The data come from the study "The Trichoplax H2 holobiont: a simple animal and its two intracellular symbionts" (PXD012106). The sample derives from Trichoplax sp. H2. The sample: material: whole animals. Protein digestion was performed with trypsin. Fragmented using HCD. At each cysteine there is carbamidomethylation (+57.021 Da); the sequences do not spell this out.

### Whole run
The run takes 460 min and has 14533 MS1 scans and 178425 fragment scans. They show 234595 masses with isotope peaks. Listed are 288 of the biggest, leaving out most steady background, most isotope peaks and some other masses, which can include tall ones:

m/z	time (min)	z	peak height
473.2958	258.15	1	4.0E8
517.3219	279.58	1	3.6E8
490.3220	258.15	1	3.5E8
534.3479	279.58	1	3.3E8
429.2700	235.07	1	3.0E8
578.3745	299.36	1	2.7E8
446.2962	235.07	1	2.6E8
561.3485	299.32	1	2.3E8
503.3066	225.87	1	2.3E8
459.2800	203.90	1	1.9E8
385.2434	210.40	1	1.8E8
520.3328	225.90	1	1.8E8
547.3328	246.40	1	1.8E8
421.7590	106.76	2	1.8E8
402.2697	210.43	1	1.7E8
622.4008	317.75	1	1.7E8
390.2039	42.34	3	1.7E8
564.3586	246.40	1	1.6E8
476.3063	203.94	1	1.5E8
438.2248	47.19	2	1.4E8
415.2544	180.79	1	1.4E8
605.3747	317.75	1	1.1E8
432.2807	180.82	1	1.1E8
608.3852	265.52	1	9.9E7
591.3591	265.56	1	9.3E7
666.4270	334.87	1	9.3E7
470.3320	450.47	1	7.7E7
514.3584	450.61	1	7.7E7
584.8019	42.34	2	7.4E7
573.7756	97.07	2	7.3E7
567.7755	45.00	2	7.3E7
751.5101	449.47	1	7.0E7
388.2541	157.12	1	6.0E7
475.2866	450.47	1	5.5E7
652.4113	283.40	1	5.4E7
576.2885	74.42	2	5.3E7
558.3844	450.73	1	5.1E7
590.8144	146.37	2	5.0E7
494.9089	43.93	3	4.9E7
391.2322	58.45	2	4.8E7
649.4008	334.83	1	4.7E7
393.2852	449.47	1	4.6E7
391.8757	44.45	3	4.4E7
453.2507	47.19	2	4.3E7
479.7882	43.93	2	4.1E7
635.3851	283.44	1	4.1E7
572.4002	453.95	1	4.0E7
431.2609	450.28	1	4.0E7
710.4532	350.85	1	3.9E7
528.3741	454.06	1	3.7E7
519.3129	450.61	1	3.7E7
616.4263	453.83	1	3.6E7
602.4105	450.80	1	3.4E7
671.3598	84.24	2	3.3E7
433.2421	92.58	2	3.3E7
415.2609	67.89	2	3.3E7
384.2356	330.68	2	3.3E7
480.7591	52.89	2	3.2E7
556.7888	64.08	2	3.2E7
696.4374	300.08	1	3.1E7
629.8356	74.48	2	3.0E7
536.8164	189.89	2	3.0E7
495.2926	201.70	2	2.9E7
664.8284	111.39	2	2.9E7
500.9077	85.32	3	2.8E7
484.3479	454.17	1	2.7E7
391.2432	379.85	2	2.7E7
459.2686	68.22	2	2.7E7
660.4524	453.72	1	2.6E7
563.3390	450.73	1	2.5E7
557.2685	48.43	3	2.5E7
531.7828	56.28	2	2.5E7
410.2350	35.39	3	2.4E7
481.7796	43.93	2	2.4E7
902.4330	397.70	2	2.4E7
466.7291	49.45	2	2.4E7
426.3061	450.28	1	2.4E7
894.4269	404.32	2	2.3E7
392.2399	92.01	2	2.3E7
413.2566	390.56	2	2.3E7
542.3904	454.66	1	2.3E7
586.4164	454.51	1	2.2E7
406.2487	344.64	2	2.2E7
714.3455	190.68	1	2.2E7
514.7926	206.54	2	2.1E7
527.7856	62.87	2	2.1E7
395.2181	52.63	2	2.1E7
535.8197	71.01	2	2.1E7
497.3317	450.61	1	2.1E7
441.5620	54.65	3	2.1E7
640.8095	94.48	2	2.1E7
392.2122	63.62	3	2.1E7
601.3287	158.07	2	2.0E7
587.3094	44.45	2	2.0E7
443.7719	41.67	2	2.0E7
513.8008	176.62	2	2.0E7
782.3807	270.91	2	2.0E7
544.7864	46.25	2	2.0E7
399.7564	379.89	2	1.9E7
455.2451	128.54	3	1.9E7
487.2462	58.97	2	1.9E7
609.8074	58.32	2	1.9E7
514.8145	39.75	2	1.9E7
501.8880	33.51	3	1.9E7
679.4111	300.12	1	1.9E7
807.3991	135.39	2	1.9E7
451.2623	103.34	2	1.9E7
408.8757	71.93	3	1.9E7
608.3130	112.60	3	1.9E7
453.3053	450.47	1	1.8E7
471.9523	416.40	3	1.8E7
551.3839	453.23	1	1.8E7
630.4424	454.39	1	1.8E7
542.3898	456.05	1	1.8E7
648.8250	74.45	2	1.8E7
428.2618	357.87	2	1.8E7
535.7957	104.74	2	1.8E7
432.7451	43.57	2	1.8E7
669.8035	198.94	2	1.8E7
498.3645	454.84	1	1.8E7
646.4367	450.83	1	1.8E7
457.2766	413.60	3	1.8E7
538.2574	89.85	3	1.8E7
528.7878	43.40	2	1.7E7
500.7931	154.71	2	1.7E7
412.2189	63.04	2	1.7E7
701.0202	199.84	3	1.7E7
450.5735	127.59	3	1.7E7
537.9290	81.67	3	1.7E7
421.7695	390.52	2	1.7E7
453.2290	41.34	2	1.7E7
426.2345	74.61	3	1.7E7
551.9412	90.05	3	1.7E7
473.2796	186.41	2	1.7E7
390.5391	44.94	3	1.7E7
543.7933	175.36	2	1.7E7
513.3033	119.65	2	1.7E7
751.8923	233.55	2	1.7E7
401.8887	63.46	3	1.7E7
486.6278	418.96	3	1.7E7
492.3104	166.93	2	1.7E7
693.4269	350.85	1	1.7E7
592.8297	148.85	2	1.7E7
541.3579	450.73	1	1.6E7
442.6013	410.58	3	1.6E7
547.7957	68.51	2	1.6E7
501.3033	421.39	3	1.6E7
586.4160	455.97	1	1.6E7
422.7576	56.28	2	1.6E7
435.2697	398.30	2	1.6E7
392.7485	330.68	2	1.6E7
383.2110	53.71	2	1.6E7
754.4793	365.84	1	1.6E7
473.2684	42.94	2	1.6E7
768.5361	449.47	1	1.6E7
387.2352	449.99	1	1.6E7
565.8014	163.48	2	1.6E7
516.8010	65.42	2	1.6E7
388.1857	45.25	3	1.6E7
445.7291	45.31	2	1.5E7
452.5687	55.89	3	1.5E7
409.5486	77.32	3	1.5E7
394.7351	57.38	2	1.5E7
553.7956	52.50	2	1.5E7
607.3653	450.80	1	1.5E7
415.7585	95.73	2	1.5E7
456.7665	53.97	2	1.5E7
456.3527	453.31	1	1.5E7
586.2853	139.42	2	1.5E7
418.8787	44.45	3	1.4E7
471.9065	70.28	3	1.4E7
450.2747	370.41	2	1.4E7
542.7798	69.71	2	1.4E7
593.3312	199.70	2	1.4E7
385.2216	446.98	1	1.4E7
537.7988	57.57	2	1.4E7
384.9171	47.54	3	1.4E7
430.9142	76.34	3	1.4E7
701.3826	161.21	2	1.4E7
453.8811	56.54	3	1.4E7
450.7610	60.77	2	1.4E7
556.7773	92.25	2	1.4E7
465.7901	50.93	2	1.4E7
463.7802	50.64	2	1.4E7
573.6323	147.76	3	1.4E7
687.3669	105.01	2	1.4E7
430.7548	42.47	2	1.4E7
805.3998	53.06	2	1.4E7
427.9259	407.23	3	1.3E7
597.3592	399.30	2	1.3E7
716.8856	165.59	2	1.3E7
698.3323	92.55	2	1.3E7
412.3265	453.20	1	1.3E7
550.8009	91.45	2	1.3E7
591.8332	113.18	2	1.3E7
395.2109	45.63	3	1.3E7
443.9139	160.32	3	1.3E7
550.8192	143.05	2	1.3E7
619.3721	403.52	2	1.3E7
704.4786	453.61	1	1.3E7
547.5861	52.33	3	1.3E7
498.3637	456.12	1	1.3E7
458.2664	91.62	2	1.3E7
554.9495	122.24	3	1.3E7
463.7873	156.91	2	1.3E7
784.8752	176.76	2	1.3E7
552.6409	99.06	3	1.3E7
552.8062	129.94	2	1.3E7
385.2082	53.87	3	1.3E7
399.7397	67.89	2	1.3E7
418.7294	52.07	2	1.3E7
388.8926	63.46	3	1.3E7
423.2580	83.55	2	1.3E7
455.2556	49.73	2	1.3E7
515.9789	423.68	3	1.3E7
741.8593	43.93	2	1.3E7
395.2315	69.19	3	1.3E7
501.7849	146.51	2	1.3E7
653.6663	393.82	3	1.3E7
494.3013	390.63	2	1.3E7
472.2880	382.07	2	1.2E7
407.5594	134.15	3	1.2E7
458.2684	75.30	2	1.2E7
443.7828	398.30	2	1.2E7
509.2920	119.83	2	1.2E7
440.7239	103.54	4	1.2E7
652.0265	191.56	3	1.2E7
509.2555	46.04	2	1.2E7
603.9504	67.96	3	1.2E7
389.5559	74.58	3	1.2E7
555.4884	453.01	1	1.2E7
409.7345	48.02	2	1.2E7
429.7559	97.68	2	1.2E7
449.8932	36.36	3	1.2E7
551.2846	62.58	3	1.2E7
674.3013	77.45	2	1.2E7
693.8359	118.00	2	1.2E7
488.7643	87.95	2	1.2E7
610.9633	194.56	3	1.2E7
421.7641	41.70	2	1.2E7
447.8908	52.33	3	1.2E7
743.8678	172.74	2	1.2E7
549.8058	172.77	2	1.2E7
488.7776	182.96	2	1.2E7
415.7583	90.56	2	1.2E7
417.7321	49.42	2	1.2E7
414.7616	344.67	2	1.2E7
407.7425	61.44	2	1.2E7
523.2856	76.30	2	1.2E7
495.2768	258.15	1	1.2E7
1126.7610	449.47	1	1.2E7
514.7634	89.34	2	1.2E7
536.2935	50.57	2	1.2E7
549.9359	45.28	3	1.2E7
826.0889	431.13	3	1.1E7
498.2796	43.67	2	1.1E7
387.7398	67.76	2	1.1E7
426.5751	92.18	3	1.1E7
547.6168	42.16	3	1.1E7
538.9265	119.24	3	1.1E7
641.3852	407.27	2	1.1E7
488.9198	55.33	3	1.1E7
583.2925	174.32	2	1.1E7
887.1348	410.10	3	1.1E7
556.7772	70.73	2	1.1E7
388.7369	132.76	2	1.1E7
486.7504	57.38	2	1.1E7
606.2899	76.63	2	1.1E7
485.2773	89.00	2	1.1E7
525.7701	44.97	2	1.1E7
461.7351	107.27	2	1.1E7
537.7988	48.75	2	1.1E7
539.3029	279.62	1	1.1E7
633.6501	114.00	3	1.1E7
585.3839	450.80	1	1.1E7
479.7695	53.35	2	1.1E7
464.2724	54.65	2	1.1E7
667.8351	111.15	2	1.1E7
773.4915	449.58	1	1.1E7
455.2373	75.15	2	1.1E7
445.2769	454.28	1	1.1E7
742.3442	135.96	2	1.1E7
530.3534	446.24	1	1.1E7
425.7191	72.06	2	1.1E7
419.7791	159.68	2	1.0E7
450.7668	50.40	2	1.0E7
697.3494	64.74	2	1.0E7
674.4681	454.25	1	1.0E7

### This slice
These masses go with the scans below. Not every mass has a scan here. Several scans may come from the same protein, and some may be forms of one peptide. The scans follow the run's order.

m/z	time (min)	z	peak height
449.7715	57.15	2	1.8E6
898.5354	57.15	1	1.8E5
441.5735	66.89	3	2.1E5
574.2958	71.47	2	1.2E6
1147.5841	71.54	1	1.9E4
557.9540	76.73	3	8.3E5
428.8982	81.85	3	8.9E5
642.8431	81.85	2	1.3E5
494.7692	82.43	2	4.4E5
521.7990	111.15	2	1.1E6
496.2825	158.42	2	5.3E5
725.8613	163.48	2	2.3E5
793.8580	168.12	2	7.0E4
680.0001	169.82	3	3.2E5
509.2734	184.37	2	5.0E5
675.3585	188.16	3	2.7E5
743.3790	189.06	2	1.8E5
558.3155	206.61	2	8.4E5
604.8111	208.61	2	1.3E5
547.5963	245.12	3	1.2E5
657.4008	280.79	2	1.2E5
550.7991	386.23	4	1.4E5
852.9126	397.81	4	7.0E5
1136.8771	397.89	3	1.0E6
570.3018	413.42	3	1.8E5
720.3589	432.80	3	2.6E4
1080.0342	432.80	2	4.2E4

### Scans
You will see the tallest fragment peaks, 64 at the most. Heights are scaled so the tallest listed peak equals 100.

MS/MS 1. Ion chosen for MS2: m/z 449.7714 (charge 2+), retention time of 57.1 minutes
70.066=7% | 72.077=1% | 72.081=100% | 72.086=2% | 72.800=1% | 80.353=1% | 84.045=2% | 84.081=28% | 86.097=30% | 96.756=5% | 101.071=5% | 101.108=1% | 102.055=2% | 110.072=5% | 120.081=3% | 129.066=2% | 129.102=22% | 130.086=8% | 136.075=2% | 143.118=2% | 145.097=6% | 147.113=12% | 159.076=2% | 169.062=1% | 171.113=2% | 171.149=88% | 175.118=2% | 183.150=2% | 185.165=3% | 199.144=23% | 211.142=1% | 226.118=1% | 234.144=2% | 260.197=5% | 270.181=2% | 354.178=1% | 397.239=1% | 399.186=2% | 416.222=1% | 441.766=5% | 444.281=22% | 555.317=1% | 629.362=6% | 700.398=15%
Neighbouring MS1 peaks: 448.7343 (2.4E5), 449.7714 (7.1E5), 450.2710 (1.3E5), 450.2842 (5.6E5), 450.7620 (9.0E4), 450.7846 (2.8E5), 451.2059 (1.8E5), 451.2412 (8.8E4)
Interpreted peaks: 70.066 [P immonium] | 72.081 [V immonium] | 84.045 [Q-NH3 immonium] | 84.081 [K-NH3 immonium] | 86.097 [L/I immonium] | 101.071 [Q immonium] | 101.108 [K immonium] | 129.066 [int. AG] | 129.102 [y1-H2O] | 130.086 [y1-NH3] | 143.118 [int. VA-CO] | 147.113 [y1] | 171.113 [int. VA] | 171.149 [a2] | 183.150 [int. PL-CO] | 199.144 [b2] | 211.142 [int. PL] | 226.118 [int. QP] | 234.144 [y2] | 270.181 [b3] | 354.178 [int. AGQP] | 444.281 [y4] | 555.317 [y5-NH3] | 629.362 [y6] | 700.398 [y7]
Proposed peptide: VVAGQPLSK (99%)
Protein: C-1-tetrahydrofolate synthase, cytoplasmic (TRIADDRAFT_49681, B3RLI4, Trichoplax adhaerens)

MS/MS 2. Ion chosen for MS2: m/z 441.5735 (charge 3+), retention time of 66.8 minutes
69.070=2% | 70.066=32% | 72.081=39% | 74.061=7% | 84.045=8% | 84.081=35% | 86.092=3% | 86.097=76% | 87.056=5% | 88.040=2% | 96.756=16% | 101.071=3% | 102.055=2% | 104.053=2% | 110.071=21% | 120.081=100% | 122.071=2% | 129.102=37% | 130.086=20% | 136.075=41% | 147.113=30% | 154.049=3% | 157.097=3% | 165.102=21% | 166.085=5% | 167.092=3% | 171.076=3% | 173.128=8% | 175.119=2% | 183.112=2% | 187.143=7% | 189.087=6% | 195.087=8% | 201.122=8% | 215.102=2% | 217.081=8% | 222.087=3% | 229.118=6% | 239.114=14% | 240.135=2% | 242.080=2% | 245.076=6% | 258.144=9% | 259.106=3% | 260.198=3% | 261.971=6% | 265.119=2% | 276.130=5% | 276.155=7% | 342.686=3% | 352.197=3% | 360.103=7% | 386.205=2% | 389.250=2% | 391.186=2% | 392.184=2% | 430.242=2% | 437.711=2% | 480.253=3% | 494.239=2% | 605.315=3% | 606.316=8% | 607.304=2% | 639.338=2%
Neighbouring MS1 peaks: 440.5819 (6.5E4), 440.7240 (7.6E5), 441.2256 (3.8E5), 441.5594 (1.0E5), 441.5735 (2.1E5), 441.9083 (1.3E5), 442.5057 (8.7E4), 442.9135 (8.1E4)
Interpreted peaks: 74.061 [y1²⁺] | 84.081 [K-NH3 immonium] | 86.097 [L/I immonium] | 88.040 [D immonium] | 110.071 [H immonium] | 129.102 [y1-H2O] | 130.086 [y1-NH3] | 147.113 [y1] | 239.114 [b2] | 260.198 [y2] | 342.686 [y6²⁺] | 352.197 [b3] | 386.205 [y7²⁺] | 639.338 [b6]
Proposed peptide: THLSLSHDATLK (45%)
Protein: C-1-tetrahydrofolate synthase, cytoplasmic (TRIADDRAFT_49681, B3RLI4, Trichoplax adhaerens), if the peptide is right

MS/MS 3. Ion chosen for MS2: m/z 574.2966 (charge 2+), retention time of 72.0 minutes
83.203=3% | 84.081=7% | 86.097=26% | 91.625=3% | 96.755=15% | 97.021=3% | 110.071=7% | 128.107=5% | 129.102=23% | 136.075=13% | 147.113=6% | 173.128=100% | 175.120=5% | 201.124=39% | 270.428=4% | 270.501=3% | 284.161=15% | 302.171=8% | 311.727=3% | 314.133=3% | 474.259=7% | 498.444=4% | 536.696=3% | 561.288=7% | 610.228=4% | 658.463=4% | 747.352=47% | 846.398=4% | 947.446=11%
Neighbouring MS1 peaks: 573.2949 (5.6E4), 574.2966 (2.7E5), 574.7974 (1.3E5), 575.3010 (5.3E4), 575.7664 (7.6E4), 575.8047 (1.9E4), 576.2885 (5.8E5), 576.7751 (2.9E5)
Interpreted peaks: 84.081 [K-NH3 immonium] | 86.097 [L/I immonium] | 129.102 [y1-H2O] | 147.113 [y1] | 173.128 [a2] | 201.124 [b2] | 284.161 [b3-H2O] | 302.171 [b3] | 314.133 [int. ESP] | 474.259 [y4] | 561.288 [y5] | 747.352 [y7]
Proposed peptide: SITVGESPTEK (99%)
Protein: C-1-tetrahydrofolate synthase, cytoplasmic (TRIADDRAFT_49681, B3RLI4, Trichoplax adhaerens)

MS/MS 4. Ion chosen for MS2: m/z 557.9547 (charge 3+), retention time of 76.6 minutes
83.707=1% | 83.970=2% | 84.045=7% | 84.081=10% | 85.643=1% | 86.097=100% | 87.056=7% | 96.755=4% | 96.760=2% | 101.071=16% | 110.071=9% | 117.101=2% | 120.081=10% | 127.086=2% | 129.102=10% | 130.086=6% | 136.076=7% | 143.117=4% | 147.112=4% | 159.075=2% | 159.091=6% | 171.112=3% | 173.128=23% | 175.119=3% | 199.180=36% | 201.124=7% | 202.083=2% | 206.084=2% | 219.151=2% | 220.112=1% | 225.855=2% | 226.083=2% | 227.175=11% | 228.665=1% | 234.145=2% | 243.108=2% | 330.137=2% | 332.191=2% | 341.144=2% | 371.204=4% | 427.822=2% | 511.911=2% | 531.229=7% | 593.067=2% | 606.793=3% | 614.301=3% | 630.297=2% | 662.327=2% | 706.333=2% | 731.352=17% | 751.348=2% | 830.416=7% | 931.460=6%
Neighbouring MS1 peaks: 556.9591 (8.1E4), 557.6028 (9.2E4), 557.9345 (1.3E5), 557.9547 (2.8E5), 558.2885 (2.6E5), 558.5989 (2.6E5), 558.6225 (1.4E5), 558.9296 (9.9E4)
Interpreted peaks: 84.045 [Q-NH3 immonium] | 84.081 [K-NH3 immonium] | 86.097 [L/I immonium] | 87.056 [N immonium] | 101.071 [Q immonium] | 110.071 [H immonium] | 129.102 [y1-H2O] | 130.086 [y1-NH3] | 147.112 [y1] | 173.128 [int. LS-CO] | 199.180 [a2] | 201.124 [int. LS] | 202.083 [int. SN] | 227.175 [b2] | 234.145 [y2] | 243.108 [int. NQ] | 330.137 [int. SNQ] | 371.204 [y3] | 531.229 [y4] | 614.301 [y11-NH3²⁺] | 630.297 [y5] | 731.352 [y6] | 830.416 [y7] | 931.460 [y8]
Proposed peptide: LLSNQNATVTVCHSK (99%)
Protein: C-1-tetrahydrofolate synthase, cytoplasmic (TRIADDRAFT_49681, B3RLI4, Trichoplax adhaerens)

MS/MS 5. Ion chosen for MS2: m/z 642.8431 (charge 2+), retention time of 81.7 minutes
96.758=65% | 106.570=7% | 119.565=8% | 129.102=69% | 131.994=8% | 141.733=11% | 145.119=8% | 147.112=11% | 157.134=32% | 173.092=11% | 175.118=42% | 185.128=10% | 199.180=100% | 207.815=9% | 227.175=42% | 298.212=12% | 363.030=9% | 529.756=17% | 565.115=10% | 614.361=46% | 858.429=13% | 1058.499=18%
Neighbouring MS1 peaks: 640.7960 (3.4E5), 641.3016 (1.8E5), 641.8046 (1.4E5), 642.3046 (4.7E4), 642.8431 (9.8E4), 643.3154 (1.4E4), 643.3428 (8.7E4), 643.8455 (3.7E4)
Interpreted peaks: 157.134 [int. LA-CO] | 175.118 [y1] | 185.128 [int. LA] | 199.180 [a2] | 227.175 [b2] | 298.212 [b3] | 529.756 [y9²⁺] | 614.361 [y5] | 858.429 [y7] | 1058.499 [y9]
Proposed peptide: LLAEEDPDKVR (99%)
Protein: PAT complex subunit CCDC47 (TRIADDRAFT_55006, B3RQI9, Trichoplax adhaerens)

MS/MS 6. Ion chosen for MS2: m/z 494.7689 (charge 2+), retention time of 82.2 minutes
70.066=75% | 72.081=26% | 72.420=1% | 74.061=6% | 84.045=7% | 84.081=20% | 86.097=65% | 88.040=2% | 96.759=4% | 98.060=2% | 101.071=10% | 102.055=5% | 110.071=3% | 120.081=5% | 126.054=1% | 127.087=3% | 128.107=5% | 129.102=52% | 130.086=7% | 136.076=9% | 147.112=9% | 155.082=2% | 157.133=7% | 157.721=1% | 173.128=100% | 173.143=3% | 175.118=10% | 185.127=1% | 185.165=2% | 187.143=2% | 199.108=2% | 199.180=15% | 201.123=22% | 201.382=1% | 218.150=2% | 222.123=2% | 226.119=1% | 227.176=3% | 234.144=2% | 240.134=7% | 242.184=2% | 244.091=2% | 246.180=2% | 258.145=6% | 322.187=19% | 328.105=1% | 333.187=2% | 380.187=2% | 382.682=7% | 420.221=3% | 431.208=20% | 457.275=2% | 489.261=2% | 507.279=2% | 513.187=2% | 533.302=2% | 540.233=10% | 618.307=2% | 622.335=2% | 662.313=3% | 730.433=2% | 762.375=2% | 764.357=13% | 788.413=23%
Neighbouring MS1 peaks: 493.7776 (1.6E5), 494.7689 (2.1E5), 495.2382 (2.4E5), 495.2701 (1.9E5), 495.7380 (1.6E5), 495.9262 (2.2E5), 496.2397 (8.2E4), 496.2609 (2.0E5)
Interpreted peaks: 72.081 [V immonium] | 74.061 [a1] | 84.045 [E-H2O immonium] | 84.081 [K-NH3 immonium] | 86.097 [L/I immonium] | 102.055 [E immonium] | 129.102 [y1-H2O] | 130.086 [y1-NH3] | 147.112 [y1] | 173.128 [a2] | 201.123 [b2] | 240.134 [b3-H2O] | 244.091 [int. EN] | 246.180 [y2] | 258.145 [b3] | 489.261 [y4] | 618.307 [y5] | 788.413 [y7]
Proposed peptide: TVGLENEVK (99%)
Protein: C-1-tetrahydrofolate synthase, cytoplasmic (TRIADDRAFT_49681, B3RLI4, Trichoplax adhaerens)

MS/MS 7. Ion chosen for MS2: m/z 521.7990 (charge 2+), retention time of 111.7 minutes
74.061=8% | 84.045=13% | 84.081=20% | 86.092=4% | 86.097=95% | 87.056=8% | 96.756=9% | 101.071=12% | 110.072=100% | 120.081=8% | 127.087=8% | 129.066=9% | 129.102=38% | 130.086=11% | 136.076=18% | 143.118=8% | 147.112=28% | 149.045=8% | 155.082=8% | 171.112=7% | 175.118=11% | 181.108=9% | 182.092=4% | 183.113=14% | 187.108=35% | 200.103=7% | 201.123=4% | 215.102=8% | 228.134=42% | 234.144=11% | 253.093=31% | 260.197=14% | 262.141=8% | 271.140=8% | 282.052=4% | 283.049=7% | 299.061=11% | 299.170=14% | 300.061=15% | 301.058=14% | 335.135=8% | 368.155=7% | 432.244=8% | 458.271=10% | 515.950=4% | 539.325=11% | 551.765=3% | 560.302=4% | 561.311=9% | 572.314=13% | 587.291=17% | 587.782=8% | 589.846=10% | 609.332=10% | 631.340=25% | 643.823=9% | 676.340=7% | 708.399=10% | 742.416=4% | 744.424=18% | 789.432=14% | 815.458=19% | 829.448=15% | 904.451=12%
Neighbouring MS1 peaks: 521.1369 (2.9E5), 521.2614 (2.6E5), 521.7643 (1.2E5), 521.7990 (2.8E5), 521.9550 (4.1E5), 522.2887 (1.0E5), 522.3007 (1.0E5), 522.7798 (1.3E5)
Interpreted peaks: 84.045 [Q-NH3 immonium] | 84.081 [K-NH3 immonium] | 86.097 [L/I immonium] | 101.071 [a2] | 129.066 [b2] | 129.102 [y1-H2O] | 130.086 [y1-NH3] | 147.112 [y1] | 228.134 [b3] | 262.141 [y2] | 271.140 [int. AQA] | 299.170 [b4] | 432.244 [y4] | 560.302 [y5] | 631.340 [y6] | 744.424 [y7] | 815.458 [y8]
Proposed peptide: GAVALAQAVDK (99%)
Protein: C-1-tetrahydrofolate synthase, cytoplasmic (TRIADDRAFT_49681, B3RLI4, Trichoplax adhaerens)

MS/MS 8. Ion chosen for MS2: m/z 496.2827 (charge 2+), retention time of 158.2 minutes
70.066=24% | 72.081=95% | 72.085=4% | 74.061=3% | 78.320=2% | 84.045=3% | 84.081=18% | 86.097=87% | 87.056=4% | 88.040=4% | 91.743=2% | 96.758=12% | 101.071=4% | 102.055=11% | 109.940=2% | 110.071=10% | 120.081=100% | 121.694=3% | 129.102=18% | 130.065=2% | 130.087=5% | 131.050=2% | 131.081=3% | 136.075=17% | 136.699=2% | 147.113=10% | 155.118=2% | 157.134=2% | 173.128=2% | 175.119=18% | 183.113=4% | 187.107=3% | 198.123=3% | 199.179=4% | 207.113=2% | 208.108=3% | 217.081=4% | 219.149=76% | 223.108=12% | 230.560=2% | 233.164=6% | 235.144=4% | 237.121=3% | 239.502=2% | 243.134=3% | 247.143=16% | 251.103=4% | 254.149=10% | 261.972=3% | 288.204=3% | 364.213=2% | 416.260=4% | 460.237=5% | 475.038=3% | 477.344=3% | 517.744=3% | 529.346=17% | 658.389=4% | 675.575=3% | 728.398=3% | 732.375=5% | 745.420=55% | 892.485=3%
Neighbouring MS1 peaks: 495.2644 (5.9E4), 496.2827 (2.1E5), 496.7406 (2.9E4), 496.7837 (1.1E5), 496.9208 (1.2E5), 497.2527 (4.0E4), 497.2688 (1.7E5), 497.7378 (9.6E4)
Interpreted peaks: 72.081 [V immonium] | 84.045 [E-H2O immonium] | 86.097 [L/I immonium] | 101.071 [Q immonium] | 102.055 [E immonium] | 120.081 [F immonium] | 175.119 [y1] | 217.081 [int. SE] | 219.149 [a2] | 243.134 [int. EI] | 247.143 [b2] | 288.204 [y2] | 364.213 [y6-H2O²⁺] | 416.260 [y3] | 529.346 [y4] | 658.389 [y5] | 728.398 [y6-NH3] | 745.420 [y6] | 892.485 [y7]
Proposed peptide: VFSEIQLR (99%)
Protein: C-1-tetrahydrofolate synthase, cytoplasmic (TRIADDRAFT_49681, B3RLI4, Trichoplax adhaerens)

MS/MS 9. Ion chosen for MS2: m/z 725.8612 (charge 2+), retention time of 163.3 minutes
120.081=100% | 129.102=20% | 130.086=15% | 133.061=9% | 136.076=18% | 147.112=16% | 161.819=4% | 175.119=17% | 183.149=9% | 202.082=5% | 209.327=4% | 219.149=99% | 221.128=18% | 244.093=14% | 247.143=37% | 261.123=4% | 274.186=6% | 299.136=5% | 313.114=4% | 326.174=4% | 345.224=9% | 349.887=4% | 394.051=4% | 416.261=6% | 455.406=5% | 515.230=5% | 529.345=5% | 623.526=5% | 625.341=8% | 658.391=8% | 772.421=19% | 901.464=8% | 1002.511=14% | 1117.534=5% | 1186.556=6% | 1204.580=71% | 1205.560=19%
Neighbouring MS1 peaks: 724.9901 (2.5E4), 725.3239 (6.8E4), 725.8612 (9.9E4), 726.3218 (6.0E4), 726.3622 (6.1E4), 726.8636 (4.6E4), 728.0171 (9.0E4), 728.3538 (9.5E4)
Interpreted peaks: 120.081 [F immonium] | 175.119 [y1] | 219.149 [a2] | 244.093 [int. EN] | 247.143 [b2] | 274.186 [y2] | 345.224 [y3] | 416.261 [y4] | 529.345 [y5] | 658.391 [y6] | 772.421 [y7] | 901.464 [y8] | 1002.511 [y9] | 1117.534 [y10] | 1186.556 [y11-H2O] | 1204.580 [y11]
Proposed peptide: FVSDTENELAAVR (99%)
Protein: C-1-tetrahydrofolate synthase, cytoplasmic (TRIADDRAFT_49681, B3RLI4, Trichoplax adhaerens)

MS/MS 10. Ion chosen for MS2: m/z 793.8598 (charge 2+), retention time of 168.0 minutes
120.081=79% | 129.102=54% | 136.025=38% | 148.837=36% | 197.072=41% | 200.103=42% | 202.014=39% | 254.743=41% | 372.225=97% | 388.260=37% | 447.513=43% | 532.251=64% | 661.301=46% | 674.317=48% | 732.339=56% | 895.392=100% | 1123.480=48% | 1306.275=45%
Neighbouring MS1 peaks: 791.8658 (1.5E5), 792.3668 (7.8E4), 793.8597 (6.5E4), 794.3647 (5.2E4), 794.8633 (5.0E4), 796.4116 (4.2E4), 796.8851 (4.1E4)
Interpreted peaks: 120.081 [F immonium] | 129.102 [y1-H2O] | 372.225 [y4] | 532.251 [y5] | 661.301 [y6] | 674.317 [b7-H2O] | 732.339 [y7] | 895.392 [y8]
Proposed peptide: GGTFTDIYAECPAGK (90%)
Protein: 5-oxoprolinase (TRIADDRAFT_30232, B3S6Q0, Trichoplax adhaerens)

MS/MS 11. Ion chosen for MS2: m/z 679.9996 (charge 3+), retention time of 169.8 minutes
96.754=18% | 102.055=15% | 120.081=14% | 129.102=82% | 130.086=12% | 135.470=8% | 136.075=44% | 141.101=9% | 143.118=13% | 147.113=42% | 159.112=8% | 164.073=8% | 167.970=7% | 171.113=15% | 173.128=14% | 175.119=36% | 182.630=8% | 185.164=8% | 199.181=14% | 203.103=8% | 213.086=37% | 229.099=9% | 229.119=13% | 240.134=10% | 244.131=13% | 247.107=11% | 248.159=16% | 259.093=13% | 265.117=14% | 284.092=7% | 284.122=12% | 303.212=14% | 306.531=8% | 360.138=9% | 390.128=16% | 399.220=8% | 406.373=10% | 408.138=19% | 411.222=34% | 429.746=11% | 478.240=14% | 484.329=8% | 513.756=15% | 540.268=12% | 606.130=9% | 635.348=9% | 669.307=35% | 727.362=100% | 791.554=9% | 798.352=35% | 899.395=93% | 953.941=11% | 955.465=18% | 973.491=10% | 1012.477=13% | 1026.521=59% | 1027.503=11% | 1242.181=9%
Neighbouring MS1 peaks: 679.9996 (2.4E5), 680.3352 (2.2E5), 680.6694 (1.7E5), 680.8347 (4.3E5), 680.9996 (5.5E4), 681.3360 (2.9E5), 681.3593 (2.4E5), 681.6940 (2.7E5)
Interpreted peaks: 102.055 [E immonium] | 129.102 [y1-H2O] | 130.086 [y1-NH3] | 136.075 [Y immonium] | 143.118 [a2] | 147.113 [y1] | 171.113 [b2] | 213.086 [int. DP] | 229.119 [int. ID] | 244.131 [int. DK] | 247.107 [int. YT-H2O] | 248.159 [y2] | 259.093 [int. EE] | 265.117 [int. YT] | 284.122 [int. PDA] | 360.138 [int. TEE] | 399.220 [b4] | 411.222 [y3] | 478.240 [b9²⁺] | 513.756 [b10²⁺] | 540.268 [y4] | 669.307 [y5] | 798.352 [y6] | 899.395 [y7] | 953.941 [y17-H2O²⁺] | 955.465 [b9] | 1012.477 [y8] | 1026.521 [b10]
Proposed peptide: LGIDKTDPDALTEEEYTK (99%)
Protein: C-1-tetrahydrofolate synthase, cytoplasmic (TRIADDRAFT_49681, B3RLI4, Trichoplax adhaerens)

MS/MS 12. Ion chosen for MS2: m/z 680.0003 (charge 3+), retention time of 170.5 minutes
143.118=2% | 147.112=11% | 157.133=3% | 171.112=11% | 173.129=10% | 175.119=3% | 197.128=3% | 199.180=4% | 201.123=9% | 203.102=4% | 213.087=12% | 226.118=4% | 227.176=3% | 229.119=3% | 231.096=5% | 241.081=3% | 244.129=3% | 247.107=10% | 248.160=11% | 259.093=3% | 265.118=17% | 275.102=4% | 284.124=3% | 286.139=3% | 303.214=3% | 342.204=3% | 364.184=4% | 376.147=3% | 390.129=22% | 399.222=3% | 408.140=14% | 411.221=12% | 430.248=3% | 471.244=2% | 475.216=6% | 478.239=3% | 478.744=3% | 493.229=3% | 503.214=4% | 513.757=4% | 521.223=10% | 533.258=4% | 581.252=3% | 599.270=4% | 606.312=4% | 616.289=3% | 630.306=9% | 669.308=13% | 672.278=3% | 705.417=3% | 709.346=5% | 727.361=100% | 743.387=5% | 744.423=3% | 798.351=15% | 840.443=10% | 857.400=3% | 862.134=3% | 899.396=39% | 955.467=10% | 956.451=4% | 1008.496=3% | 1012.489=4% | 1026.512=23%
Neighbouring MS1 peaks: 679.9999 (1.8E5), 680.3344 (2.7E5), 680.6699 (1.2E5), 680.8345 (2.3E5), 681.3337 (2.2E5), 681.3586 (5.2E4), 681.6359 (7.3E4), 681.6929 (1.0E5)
Same precursor as scan 11. Shared peaks include scan 11's b10²⁺, y1, y2, y3, y5, y6, y7 and y8.
Interpreted peaks: 143.118 [a2] | 147.112 [y1] | 171.112 [b2] | 248.160 [y2] | 284.124 [int. PDA] | 286.139 [int. GID] | 399.222 [b4] | 411.221 [y3] | 478.239 [b9²⁺] | 478.744 [b9²⁺+i] | 513.757 [b10²⁺] | 533.258 [y9-H2O²⁺] | 669.308 [y5] | 743.387 [b7] | 798.351 [y6] | 840.443 [b8] | 899.396 [y7] | 955.467 [b9] | 1008.496 [b10-H2O] | 1012.489 [y8] | 1026.512 [b10]
Proposed peptide: LGIDKTDPDALTEEEYTK (99%)
Protein: C-1-tetrahydrofolate synthase, cytoplasmic (TRIADDRAFT_49681, B3RLI4, Trichoplax adhaerens)
Apparently also in the isolation window: EYDLLPPEEQK [z=2] - 408.140 [b3] | 521.223 [b4] | 630.306 [y5] | 727.361 [y6]

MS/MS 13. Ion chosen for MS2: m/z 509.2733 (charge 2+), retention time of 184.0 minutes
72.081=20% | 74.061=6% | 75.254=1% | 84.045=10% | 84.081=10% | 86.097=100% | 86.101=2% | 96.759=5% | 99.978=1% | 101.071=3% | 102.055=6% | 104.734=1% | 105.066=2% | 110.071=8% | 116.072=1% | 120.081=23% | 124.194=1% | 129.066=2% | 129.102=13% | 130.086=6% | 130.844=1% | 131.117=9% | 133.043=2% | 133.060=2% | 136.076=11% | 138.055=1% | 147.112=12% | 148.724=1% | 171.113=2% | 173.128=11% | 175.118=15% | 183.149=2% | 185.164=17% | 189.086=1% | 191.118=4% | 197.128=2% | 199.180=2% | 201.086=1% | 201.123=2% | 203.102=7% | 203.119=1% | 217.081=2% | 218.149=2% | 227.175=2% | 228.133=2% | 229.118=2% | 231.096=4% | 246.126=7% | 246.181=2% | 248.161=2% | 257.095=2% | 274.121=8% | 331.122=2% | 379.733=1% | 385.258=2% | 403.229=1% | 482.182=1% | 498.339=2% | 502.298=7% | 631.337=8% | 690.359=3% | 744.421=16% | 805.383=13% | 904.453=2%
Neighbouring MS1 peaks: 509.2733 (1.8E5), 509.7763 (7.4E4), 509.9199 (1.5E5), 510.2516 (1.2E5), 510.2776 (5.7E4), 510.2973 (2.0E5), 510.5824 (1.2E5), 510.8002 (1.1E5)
Interpreted peaks: 72.081 [V immonium] | 84.045 [E-H2O immonium] | 86.097 [L/I immonium] | 102.055 [E immonium] | 133.043 [C(cam) immonium] | 175.118 [y1] | 201.123 [int. EV-CO] | 229.118 [int. EV] | 246.126 [a2] | 274.121 [b2] | 403.229 [y3] | 502.298 [y4] | 631.337 [y5] | 744.421 [y6] | 904.453 [y7]
Proposed peptide: ICLEVLDR (99%)
Protein: C-1-tetrahydrofolate synthase, cytoplasmic (TRIADDRAFT_49681, B3RLI4, Trichoplax adhaerens)

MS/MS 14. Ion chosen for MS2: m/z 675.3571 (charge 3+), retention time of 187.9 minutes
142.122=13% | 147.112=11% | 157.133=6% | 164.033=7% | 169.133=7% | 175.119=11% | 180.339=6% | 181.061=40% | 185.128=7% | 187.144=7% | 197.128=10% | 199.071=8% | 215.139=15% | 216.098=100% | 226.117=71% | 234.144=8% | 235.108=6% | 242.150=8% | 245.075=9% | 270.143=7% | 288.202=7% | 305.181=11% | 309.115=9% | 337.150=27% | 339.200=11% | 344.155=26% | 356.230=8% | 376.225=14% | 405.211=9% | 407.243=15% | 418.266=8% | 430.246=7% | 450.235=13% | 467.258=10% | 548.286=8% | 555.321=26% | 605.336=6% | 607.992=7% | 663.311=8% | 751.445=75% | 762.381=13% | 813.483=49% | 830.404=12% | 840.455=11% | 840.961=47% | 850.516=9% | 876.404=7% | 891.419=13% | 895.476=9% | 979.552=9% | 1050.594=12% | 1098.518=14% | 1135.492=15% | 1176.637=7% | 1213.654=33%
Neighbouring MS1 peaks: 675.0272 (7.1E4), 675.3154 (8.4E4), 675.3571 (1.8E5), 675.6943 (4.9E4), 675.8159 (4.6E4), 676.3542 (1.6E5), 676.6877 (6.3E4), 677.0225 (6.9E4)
Interpreted peaks: 147.112 [y1] | 157.133 [int. LA-CO] | 169.133 [int. VP-CO] | 185.128 [int. LA] | 197.128 [int. VP] | 199.071 [b2-NH3] | 216.098 [b2] | 226.117 [int. QP] | 234.144 [y2] | 235.108 [int. YA] | 242.150 [int. QL] | 305.181 [y3] | 339.200 [int. PQL] | 344.155 [b3] | 376.225 [y7²⁺] | 405.211 [int. LQY] | 418.266 [y4] | 467.258 [int. QPQL] | 555.321 [y5] | 605.336 [int. PVHLAS] | 751.445 [y7] | 840.455 [y15²⁺] | 840.961 [y15²⁺+i] | 850.516 [y8] | 979.552 [y9] | 1050.594 [y10] | 1213.654 [y11]
Proposed peptide: SQQPQLQYAEVPVHLASK selected as M+1 (95%)
Protein: PAT complex subunit CCDC47 (TRIADDRAFT_55006, B3RQI9, Trichoplax adhaerens)

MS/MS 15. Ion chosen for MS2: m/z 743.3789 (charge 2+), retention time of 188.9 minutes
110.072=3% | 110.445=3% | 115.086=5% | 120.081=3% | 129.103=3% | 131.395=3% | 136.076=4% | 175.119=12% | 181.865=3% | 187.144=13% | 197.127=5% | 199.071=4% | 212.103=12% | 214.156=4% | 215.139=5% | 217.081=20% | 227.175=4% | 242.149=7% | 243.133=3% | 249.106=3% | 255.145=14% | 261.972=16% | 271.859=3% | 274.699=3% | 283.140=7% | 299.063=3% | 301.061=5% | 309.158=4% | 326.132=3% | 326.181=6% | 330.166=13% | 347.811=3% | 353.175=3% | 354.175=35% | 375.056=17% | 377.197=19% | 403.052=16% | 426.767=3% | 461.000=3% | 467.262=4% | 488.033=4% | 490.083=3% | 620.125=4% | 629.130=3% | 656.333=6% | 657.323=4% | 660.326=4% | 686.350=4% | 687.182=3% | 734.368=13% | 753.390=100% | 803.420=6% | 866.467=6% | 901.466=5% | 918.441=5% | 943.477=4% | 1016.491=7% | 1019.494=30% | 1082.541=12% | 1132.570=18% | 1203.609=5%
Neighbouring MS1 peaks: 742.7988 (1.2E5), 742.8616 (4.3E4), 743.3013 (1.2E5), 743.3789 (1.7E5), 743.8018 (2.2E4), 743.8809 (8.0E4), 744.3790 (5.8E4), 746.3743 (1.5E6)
Interpreted peaks: 175.119 [y1] | 212.103 [b3] | 255.145 [a4] | 283.140 [b4] | 326.181 [a5] | 330.166 [int. ITD] | 354.175 [b5] | 467.262 [b6] | 686.350 [y13²⁺] | 734.368 [parent-H2O²⁺] | 803.420 [y7] | 918.441 [y8] | 1019.494 [y9] | 1132.570 [y10] | 1203.609 [y11]
Proposed peptide: GGPAAITDANLCLGR (99%)
Protein: 5-oxoprolinase (TRIADDRAFT_30232, B3S6Q0, Trichoplax adhaerens)

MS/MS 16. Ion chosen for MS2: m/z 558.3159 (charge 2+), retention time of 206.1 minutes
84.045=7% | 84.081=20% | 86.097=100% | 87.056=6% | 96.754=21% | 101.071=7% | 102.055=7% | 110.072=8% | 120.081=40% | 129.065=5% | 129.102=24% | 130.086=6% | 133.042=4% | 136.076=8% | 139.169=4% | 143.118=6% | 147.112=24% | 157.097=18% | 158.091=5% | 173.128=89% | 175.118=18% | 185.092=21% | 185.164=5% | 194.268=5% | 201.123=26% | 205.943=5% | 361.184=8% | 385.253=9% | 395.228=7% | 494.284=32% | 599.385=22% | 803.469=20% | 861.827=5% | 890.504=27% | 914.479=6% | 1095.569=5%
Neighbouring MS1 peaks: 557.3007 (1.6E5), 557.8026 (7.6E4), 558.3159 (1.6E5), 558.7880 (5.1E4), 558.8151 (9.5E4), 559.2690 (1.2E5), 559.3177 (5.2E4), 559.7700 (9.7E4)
Interpreted peaks: 86.097 [L/I immonium] | 101.071 [a2] | 120.081 [F immonium] | 129.065 [b2] | 157.097 [int. PS-CO] | 158.091 [y1-NH3] | 175.118 [y1] | 185.092 [int. PS] | 385.253 [y3] | 494.284 [y9²⁺] | 599.385 [y5] | 803.469 [y7] | 890.504 [y8]
Proposed peptide: GAPSGFTLPIR (99%)
Protein: C-1-tetrahydrofolate synthase, cytoplasmic (TRIADDRAFT_49681, B3RLI4, Trichoplax adhaerens)

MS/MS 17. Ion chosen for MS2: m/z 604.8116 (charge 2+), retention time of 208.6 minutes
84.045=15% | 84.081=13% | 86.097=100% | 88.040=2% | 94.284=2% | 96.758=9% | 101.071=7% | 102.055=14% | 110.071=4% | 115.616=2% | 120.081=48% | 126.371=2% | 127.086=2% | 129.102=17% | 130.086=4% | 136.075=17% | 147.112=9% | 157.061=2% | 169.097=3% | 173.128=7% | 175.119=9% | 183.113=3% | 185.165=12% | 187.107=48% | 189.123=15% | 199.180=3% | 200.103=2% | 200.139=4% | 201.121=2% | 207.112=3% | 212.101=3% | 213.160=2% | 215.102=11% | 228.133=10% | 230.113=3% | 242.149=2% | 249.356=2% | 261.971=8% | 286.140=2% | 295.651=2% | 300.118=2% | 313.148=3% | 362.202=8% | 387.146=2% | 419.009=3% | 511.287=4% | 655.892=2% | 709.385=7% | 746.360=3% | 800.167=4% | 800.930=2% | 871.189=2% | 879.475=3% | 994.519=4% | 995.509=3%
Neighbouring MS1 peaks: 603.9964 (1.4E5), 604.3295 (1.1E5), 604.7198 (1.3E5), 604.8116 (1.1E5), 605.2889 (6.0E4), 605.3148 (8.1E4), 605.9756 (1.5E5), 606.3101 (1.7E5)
Interpreted peaks: 84.081 [K-NH3 immonium] | 86.097 [L/I immonium] | 88.040 [a1] | 120.081 [F immonium] | 129.102 [y1-H2O] | 130.086 [y1-NH3] | 147.112 [y1] | 187.107 [a2] | 215.102 [b2] | 286.140 [int. DGL] | 362.202 [y4] | 387.146 [b4] | 709.385 [y7] | 994.519 [y10]
Proposed peptide: DVDGLTFVSAGK (90%)
Protein: C-1-tetrahydrofolate synthase, cytoplasmic (TRIADDRAFT_49681, B3RLI4, Trichoplax adhaerens)

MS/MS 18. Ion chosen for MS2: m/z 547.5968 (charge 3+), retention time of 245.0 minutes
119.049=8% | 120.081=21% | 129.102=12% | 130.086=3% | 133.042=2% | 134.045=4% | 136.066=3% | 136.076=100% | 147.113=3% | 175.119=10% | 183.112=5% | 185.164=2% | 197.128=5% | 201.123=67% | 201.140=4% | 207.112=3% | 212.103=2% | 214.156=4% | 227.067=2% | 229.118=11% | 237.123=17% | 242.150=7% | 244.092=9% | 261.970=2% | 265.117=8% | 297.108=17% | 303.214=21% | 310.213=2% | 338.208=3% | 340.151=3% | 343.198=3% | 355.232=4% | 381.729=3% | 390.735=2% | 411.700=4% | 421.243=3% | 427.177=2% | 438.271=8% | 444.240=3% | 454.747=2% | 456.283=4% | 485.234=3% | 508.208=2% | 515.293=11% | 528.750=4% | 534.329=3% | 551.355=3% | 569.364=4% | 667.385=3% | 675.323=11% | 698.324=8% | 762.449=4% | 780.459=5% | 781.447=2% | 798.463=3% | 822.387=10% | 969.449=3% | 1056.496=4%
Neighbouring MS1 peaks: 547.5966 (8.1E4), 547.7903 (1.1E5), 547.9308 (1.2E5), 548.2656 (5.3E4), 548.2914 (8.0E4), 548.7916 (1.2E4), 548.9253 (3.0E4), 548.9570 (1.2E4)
Interpreted peaks: 120.081 [F immonium] | 133.042 [C(cam) immonium] | 175.119 [y1] | 201.123 [a2] | 229.118 [b2] | 303.214 [y2] | 340.151 [b3-NH3] | 411.700 [y6²⁺] | 485.234 [y7²⁺] | 515.293 [y4] | 528.750 [y8²⁺] | 675.323 [y5] | 698.324 [y11-NH3²⁺] | 822.387 [y6] | 1056.496 [y8]
Proposed peptide: DLQDLSFFCPDKR (99%)
Protein: PAT complex subunit CCDC47 (TRIADDRAFT_55006, B3RQI9, Trichoplax adhaerens)

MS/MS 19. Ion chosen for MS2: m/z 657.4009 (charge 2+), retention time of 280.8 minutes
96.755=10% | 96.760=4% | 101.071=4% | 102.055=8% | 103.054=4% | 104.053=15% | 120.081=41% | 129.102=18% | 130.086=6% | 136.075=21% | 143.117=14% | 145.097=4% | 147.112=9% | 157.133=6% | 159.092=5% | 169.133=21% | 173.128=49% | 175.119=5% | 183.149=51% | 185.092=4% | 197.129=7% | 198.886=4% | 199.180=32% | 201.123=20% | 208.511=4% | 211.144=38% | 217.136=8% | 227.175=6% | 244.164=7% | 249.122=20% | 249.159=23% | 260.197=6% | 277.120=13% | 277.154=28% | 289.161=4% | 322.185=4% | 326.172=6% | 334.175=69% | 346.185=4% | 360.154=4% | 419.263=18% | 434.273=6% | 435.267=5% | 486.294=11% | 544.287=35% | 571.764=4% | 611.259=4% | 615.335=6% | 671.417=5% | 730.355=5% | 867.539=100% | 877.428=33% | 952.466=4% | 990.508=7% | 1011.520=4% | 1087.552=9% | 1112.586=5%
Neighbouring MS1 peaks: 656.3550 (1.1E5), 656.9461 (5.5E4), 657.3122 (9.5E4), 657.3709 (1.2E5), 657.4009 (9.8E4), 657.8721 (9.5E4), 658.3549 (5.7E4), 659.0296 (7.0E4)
Interpreted peaks: 136.075 [Y immonium] | 175.119 [y1] | 249.159 [a2] | 277.154 [b2] | 289.161 [y2] | 334.175 [b3] | 434.273 [y8²⁺] | 671.417 [y6] | 867.539 [y8]
Proposed peptide: LYGIPVVVAINR (99%)
Protein: C-1-tetrahydrofolate synthase, cytoplasmic (TRIADDRAFT_49681, B3RLI4, Trichoplax adhaerens)

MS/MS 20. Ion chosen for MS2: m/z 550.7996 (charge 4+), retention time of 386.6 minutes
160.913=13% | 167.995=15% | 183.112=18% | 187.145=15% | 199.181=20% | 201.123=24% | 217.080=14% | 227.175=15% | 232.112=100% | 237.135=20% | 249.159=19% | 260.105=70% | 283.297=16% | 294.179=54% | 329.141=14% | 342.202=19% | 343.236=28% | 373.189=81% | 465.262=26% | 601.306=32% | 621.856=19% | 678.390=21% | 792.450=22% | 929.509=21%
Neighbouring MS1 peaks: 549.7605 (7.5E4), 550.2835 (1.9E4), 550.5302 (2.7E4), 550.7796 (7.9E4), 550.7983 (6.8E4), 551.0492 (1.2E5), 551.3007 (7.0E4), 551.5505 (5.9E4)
Interpreted peaks: 199.181 [int. II-CO] | 227.175 [int. II] | 232.112 [a2] | 237.135 [int. VH] | 260.105 [b2] | 342.202 [int. IID] | 343.236 [y3] | 373.189 [b3] | 465.262 [y8²⁺] | 601.306 [b5] | 621.856 [y11²⁺] | 792.450 [y7] | 929.509 [y8]
Proposed peptide: CVIIDLDETLVHSSFKPVK (90%)
Protein: protein-serine/threonine phosphatase (TRIADDRAFT_15923, B3RS78, Trichoplax adhaerens)

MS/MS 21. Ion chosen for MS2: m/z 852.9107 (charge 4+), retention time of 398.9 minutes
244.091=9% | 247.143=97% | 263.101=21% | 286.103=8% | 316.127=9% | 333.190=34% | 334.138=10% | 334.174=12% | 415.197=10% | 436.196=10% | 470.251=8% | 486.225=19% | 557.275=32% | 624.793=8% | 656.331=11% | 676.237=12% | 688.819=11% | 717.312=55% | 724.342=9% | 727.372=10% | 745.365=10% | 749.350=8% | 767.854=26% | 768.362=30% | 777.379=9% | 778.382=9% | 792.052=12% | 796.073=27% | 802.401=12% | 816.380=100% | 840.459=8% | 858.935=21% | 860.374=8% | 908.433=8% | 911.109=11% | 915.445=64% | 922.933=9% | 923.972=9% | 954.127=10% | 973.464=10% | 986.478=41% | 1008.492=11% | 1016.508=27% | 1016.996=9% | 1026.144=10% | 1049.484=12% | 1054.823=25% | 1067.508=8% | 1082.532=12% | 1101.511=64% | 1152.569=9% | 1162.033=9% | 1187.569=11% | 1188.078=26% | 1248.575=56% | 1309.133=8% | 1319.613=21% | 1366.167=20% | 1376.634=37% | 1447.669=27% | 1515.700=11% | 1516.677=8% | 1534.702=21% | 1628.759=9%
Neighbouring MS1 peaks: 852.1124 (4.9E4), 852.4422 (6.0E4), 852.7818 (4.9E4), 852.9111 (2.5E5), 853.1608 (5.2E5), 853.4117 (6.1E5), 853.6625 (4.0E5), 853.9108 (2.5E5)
Interpreted peaks: 244.091 [int. EN] | 247.143 [b2] | 263.101 [int. FD] | 333.190 [y2] | 334.138 [int. AFD] | 334.174 [b3] | 470.251 [y3] | 486.225 [int. REEA] | 557.275 [y4] | 624.793 [y10²⁺] | 688.819 [y12²⁺] | 717.312 [y5] | 724.342 [y13²⁺] | 767.854 [y14²⁺] | 768.362 [y14²⁺+i] | 792.052 [y22³⁺] | 816.380 [y6] | 915.445 [y7] | 986.478 [y8] | 1016.996 [b19²⁺] | 1026.144 [b29³⁺] | 1054.823 [y29³⁺] | 1101.511 [y9] | 1187.569 [y22²⁺] | 1188.078 [y22²⁺+i] | 1248.575 [y10] | 1319.613 [y11] | 1376.634 [y12] | 1447.669 [y13] | 1516.677 [y14-H2O] | 1534.702 [y14]
Proposed peptide: FVSDTENELAAVREEAISAGAFDAVVCSHWK (99%)
Protein: C-1-tetrahydrofolate synthase, cytoplasmic (TRIADDRAFT_49681, B3RLI4, Trichoplax adhaerens)

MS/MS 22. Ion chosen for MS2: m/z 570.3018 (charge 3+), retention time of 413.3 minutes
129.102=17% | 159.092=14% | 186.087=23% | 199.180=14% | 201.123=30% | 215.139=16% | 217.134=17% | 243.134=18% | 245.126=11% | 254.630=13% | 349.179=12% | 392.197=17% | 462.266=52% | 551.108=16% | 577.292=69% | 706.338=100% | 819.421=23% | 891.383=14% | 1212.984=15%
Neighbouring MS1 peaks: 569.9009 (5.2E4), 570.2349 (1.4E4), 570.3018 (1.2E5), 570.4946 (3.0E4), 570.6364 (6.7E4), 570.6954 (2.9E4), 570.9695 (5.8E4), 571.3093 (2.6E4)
Interpreted peaks: 186.087 [b2] | 201.123 [int. VT] | 215.139 [int. TI] | 243.134 [int. IE] | 245.126 [y2-NH3] | 349.179 [y3] | 392.197 [int. PFF] | 462.266 [y4] | 577.292 [y5] | 706.338 [y6] | 819.421 [y7]
Proposed peptide: ANPFFVTIIEDLSSR (90%)
Protein: Mediator of RNA polymerase II transcription subunit 15 (MED15, B3S4L1, Trichoplax adhaerens)

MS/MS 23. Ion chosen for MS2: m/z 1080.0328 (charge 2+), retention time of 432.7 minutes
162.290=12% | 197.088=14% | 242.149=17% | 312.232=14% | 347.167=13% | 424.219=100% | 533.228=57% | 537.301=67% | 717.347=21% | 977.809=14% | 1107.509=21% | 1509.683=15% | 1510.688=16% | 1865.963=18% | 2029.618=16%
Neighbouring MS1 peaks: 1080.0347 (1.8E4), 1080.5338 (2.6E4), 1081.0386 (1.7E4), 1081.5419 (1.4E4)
Interpreted peaks: 242.149 [int. LQ] | 347.167 [y3] | 424.219 [b4] | 533.228 [y5] | 537.301 [b5] | 717.347 [y7] | 1107.509 [y10] | 1509.683 [y14] | 1510.688 [y14+i]
Proposed peptide: (pyro)-QALQLLTDSVNEFLAGEGDR (90%)
Protein: 5-oxoprolinase (TRIADDRAFT_30232, B3S6Q0, Trichoplax adhaerens)

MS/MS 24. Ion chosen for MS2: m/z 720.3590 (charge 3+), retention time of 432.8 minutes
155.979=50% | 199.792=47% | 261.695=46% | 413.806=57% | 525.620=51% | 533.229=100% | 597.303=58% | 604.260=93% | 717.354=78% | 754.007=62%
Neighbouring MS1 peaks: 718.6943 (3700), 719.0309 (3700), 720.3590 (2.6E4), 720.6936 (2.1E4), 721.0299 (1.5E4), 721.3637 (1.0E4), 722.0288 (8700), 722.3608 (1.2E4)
Interpreted peaks: 533.229 [y5] | 604.260 [y6] | 717.354 [y7]
Proposed peptide: (pyro)-QALQLLTDSVNEFLAGEGDR (60%)
Protein: 5-oxoprolinase (TRIADDRAFT_30232, B3S6Q0, Trichoplax adhaerens), if the peptide is right

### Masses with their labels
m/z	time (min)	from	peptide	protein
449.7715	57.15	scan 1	VVAGQPLSK	C-1-tetrahydrofolate synthase, cytoplasmic (B3RLI4)
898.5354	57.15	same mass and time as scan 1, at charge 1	VVAGQPLSK	C-1-tetrahydrofolate synthase, cytoplasmic (B3RLI4)
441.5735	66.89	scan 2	THLSLSHDATLK (only a guess)	C-1-tetrahydrofolate synthase, cytoplasmic (B3RLI4), if the peptide is right
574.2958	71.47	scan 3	SITVGESPTEK	C-1-tetrahydrofolate synthase, cytoplasmic (B3RLI4)
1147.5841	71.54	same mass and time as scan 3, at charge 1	SITVGESPTEK	C-1-tetrahydrofolate synthase, cytoplasmic (B3RLI4)
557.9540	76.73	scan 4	LLSNQNATVTVCHSK	C-1-tetrahydrofolate synthase, cytoplasmic (B3RLI4)
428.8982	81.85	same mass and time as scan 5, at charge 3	LLAEEDPDKVR	PAT complex subunit CCDC47 (B3RQI9)
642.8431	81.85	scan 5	LLAEEDPDKVR	PAT complex subunit CCDC47 (B3RQI9)
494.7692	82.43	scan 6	TVGLENEVK	C-1-tetrahydrofolate synthase, cytoplasmic (B3RLI4)
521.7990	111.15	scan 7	GAVALAQAVDK	C-1-tetrahydrofolate synthase, cytoplasmic (B3RLI4)
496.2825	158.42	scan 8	VFSEIQLR	C-1-tetrahydrofolate synthase, cytoplasmic (B3RLI4)
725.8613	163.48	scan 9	FVSDTENELAAVR	C-1-tetrahydrofolate synthase, cytoplasmic (B3RLI4)
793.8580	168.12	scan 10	GGTFTDIYAECPAGK	5-oxoprolinase (B3S6Q0)
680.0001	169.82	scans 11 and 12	LGIDKTDPDALTEEEYTK	C-1-tetrahydrofolate synthase, cytoplasmic (B3RLI4)
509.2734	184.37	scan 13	ICLEVLDR	C-1-tetrahydrofolate synthase, cytoplasmic (B3RLI4)
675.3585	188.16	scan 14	SQQPQLQYAEVPVHLASK selected as M+1	PAT complex subunit CCDC47 (B3RQI9)
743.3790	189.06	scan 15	GGPAAITDANLCLGR	5-oxoprolinase (B3S6Q0)
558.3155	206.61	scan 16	GAPSGFTLPIR	C-1-tetrahydrofolate synthase, cytoplasmic (B3RLI4)
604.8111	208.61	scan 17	DVDGLTFVSAGK	C-1-tetrahydrofolate synthase, cytoplasmic (B3RLI4)
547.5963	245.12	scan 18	DLQDLSFFCPDKR	PAT complex subunit CCDC47 (B3RQI9)
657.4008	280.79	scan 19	LYGIPVVVAINR	C-1-tetrahydrofolate synthase, cytoplasmic (B3RLI4)
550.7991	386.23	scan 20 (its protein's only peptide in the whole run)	CVIIDLDETLVHSSFKPVK	protein-serine/threonine phosphatase (B3RS78) (rests on one peptide)
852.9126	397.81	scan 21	FVSDTENELAAVREEAISAGAFDAVVCSHWK	C-1-tetrahydrofolate synthase, cytoplasmic (B3RLI4)
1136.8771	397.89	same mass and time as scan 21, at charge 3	FVSDTENELAAVREEAISAGAFDAVVCSHWK	C-1-tetrahydrofolate synthase, cytoplasmic (B3RLI4)
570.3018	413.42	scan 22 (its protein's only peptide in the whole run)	ANPFFVTIIEDLSSR	MED15 (rests on one peptide)
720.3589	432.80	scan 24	(pyro)-QALQLLTDSVNEFLAGEGDR (uncertain)	5-oxoprolinase (B3S6Q0), if the peptide is right
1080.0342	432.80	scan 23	(pyro)-QALQLLTDSVNEFLAGEGDR	5-oxoprolinase (B3S6Q0)

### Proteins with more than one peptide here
- Scans 1, 3, 4, 6, 7, 8, 9, 11, 12, 13, 16, 17, 19 and 21: 13 peptides of C-1-tetrahydrofolate synthase, cytoplasmic (TRIADDRAFT_49681, B3RLI4, Trichoplax adhaerens). These scans cover residues 83-94, 144-167, 313-320, 446-453, 458-475, 501-511, 671-679, 705-747, 752-762 and 837-847 of its 893 residues. Scan 2 may belong here too.
- Scans 5, 14 and 18: 3 peptides of PAT complex subunit CCDC47 (TRIADDRAFT_55006, B3RQI9, Trichoplax adhaerens). These scans cover residues 100-117, 238-250 and 321-331 of its 375 residues.
- Scans 10, 15 and 23: 3 peptides of 5-oxoprolinase (TRIADDRAFT_30232, B3S6Q0, Trichoplax adhaerens). These scans cover residues 13-27, 388-402 and 427-446 of its 1268 residues. Scan 24 may belong here too.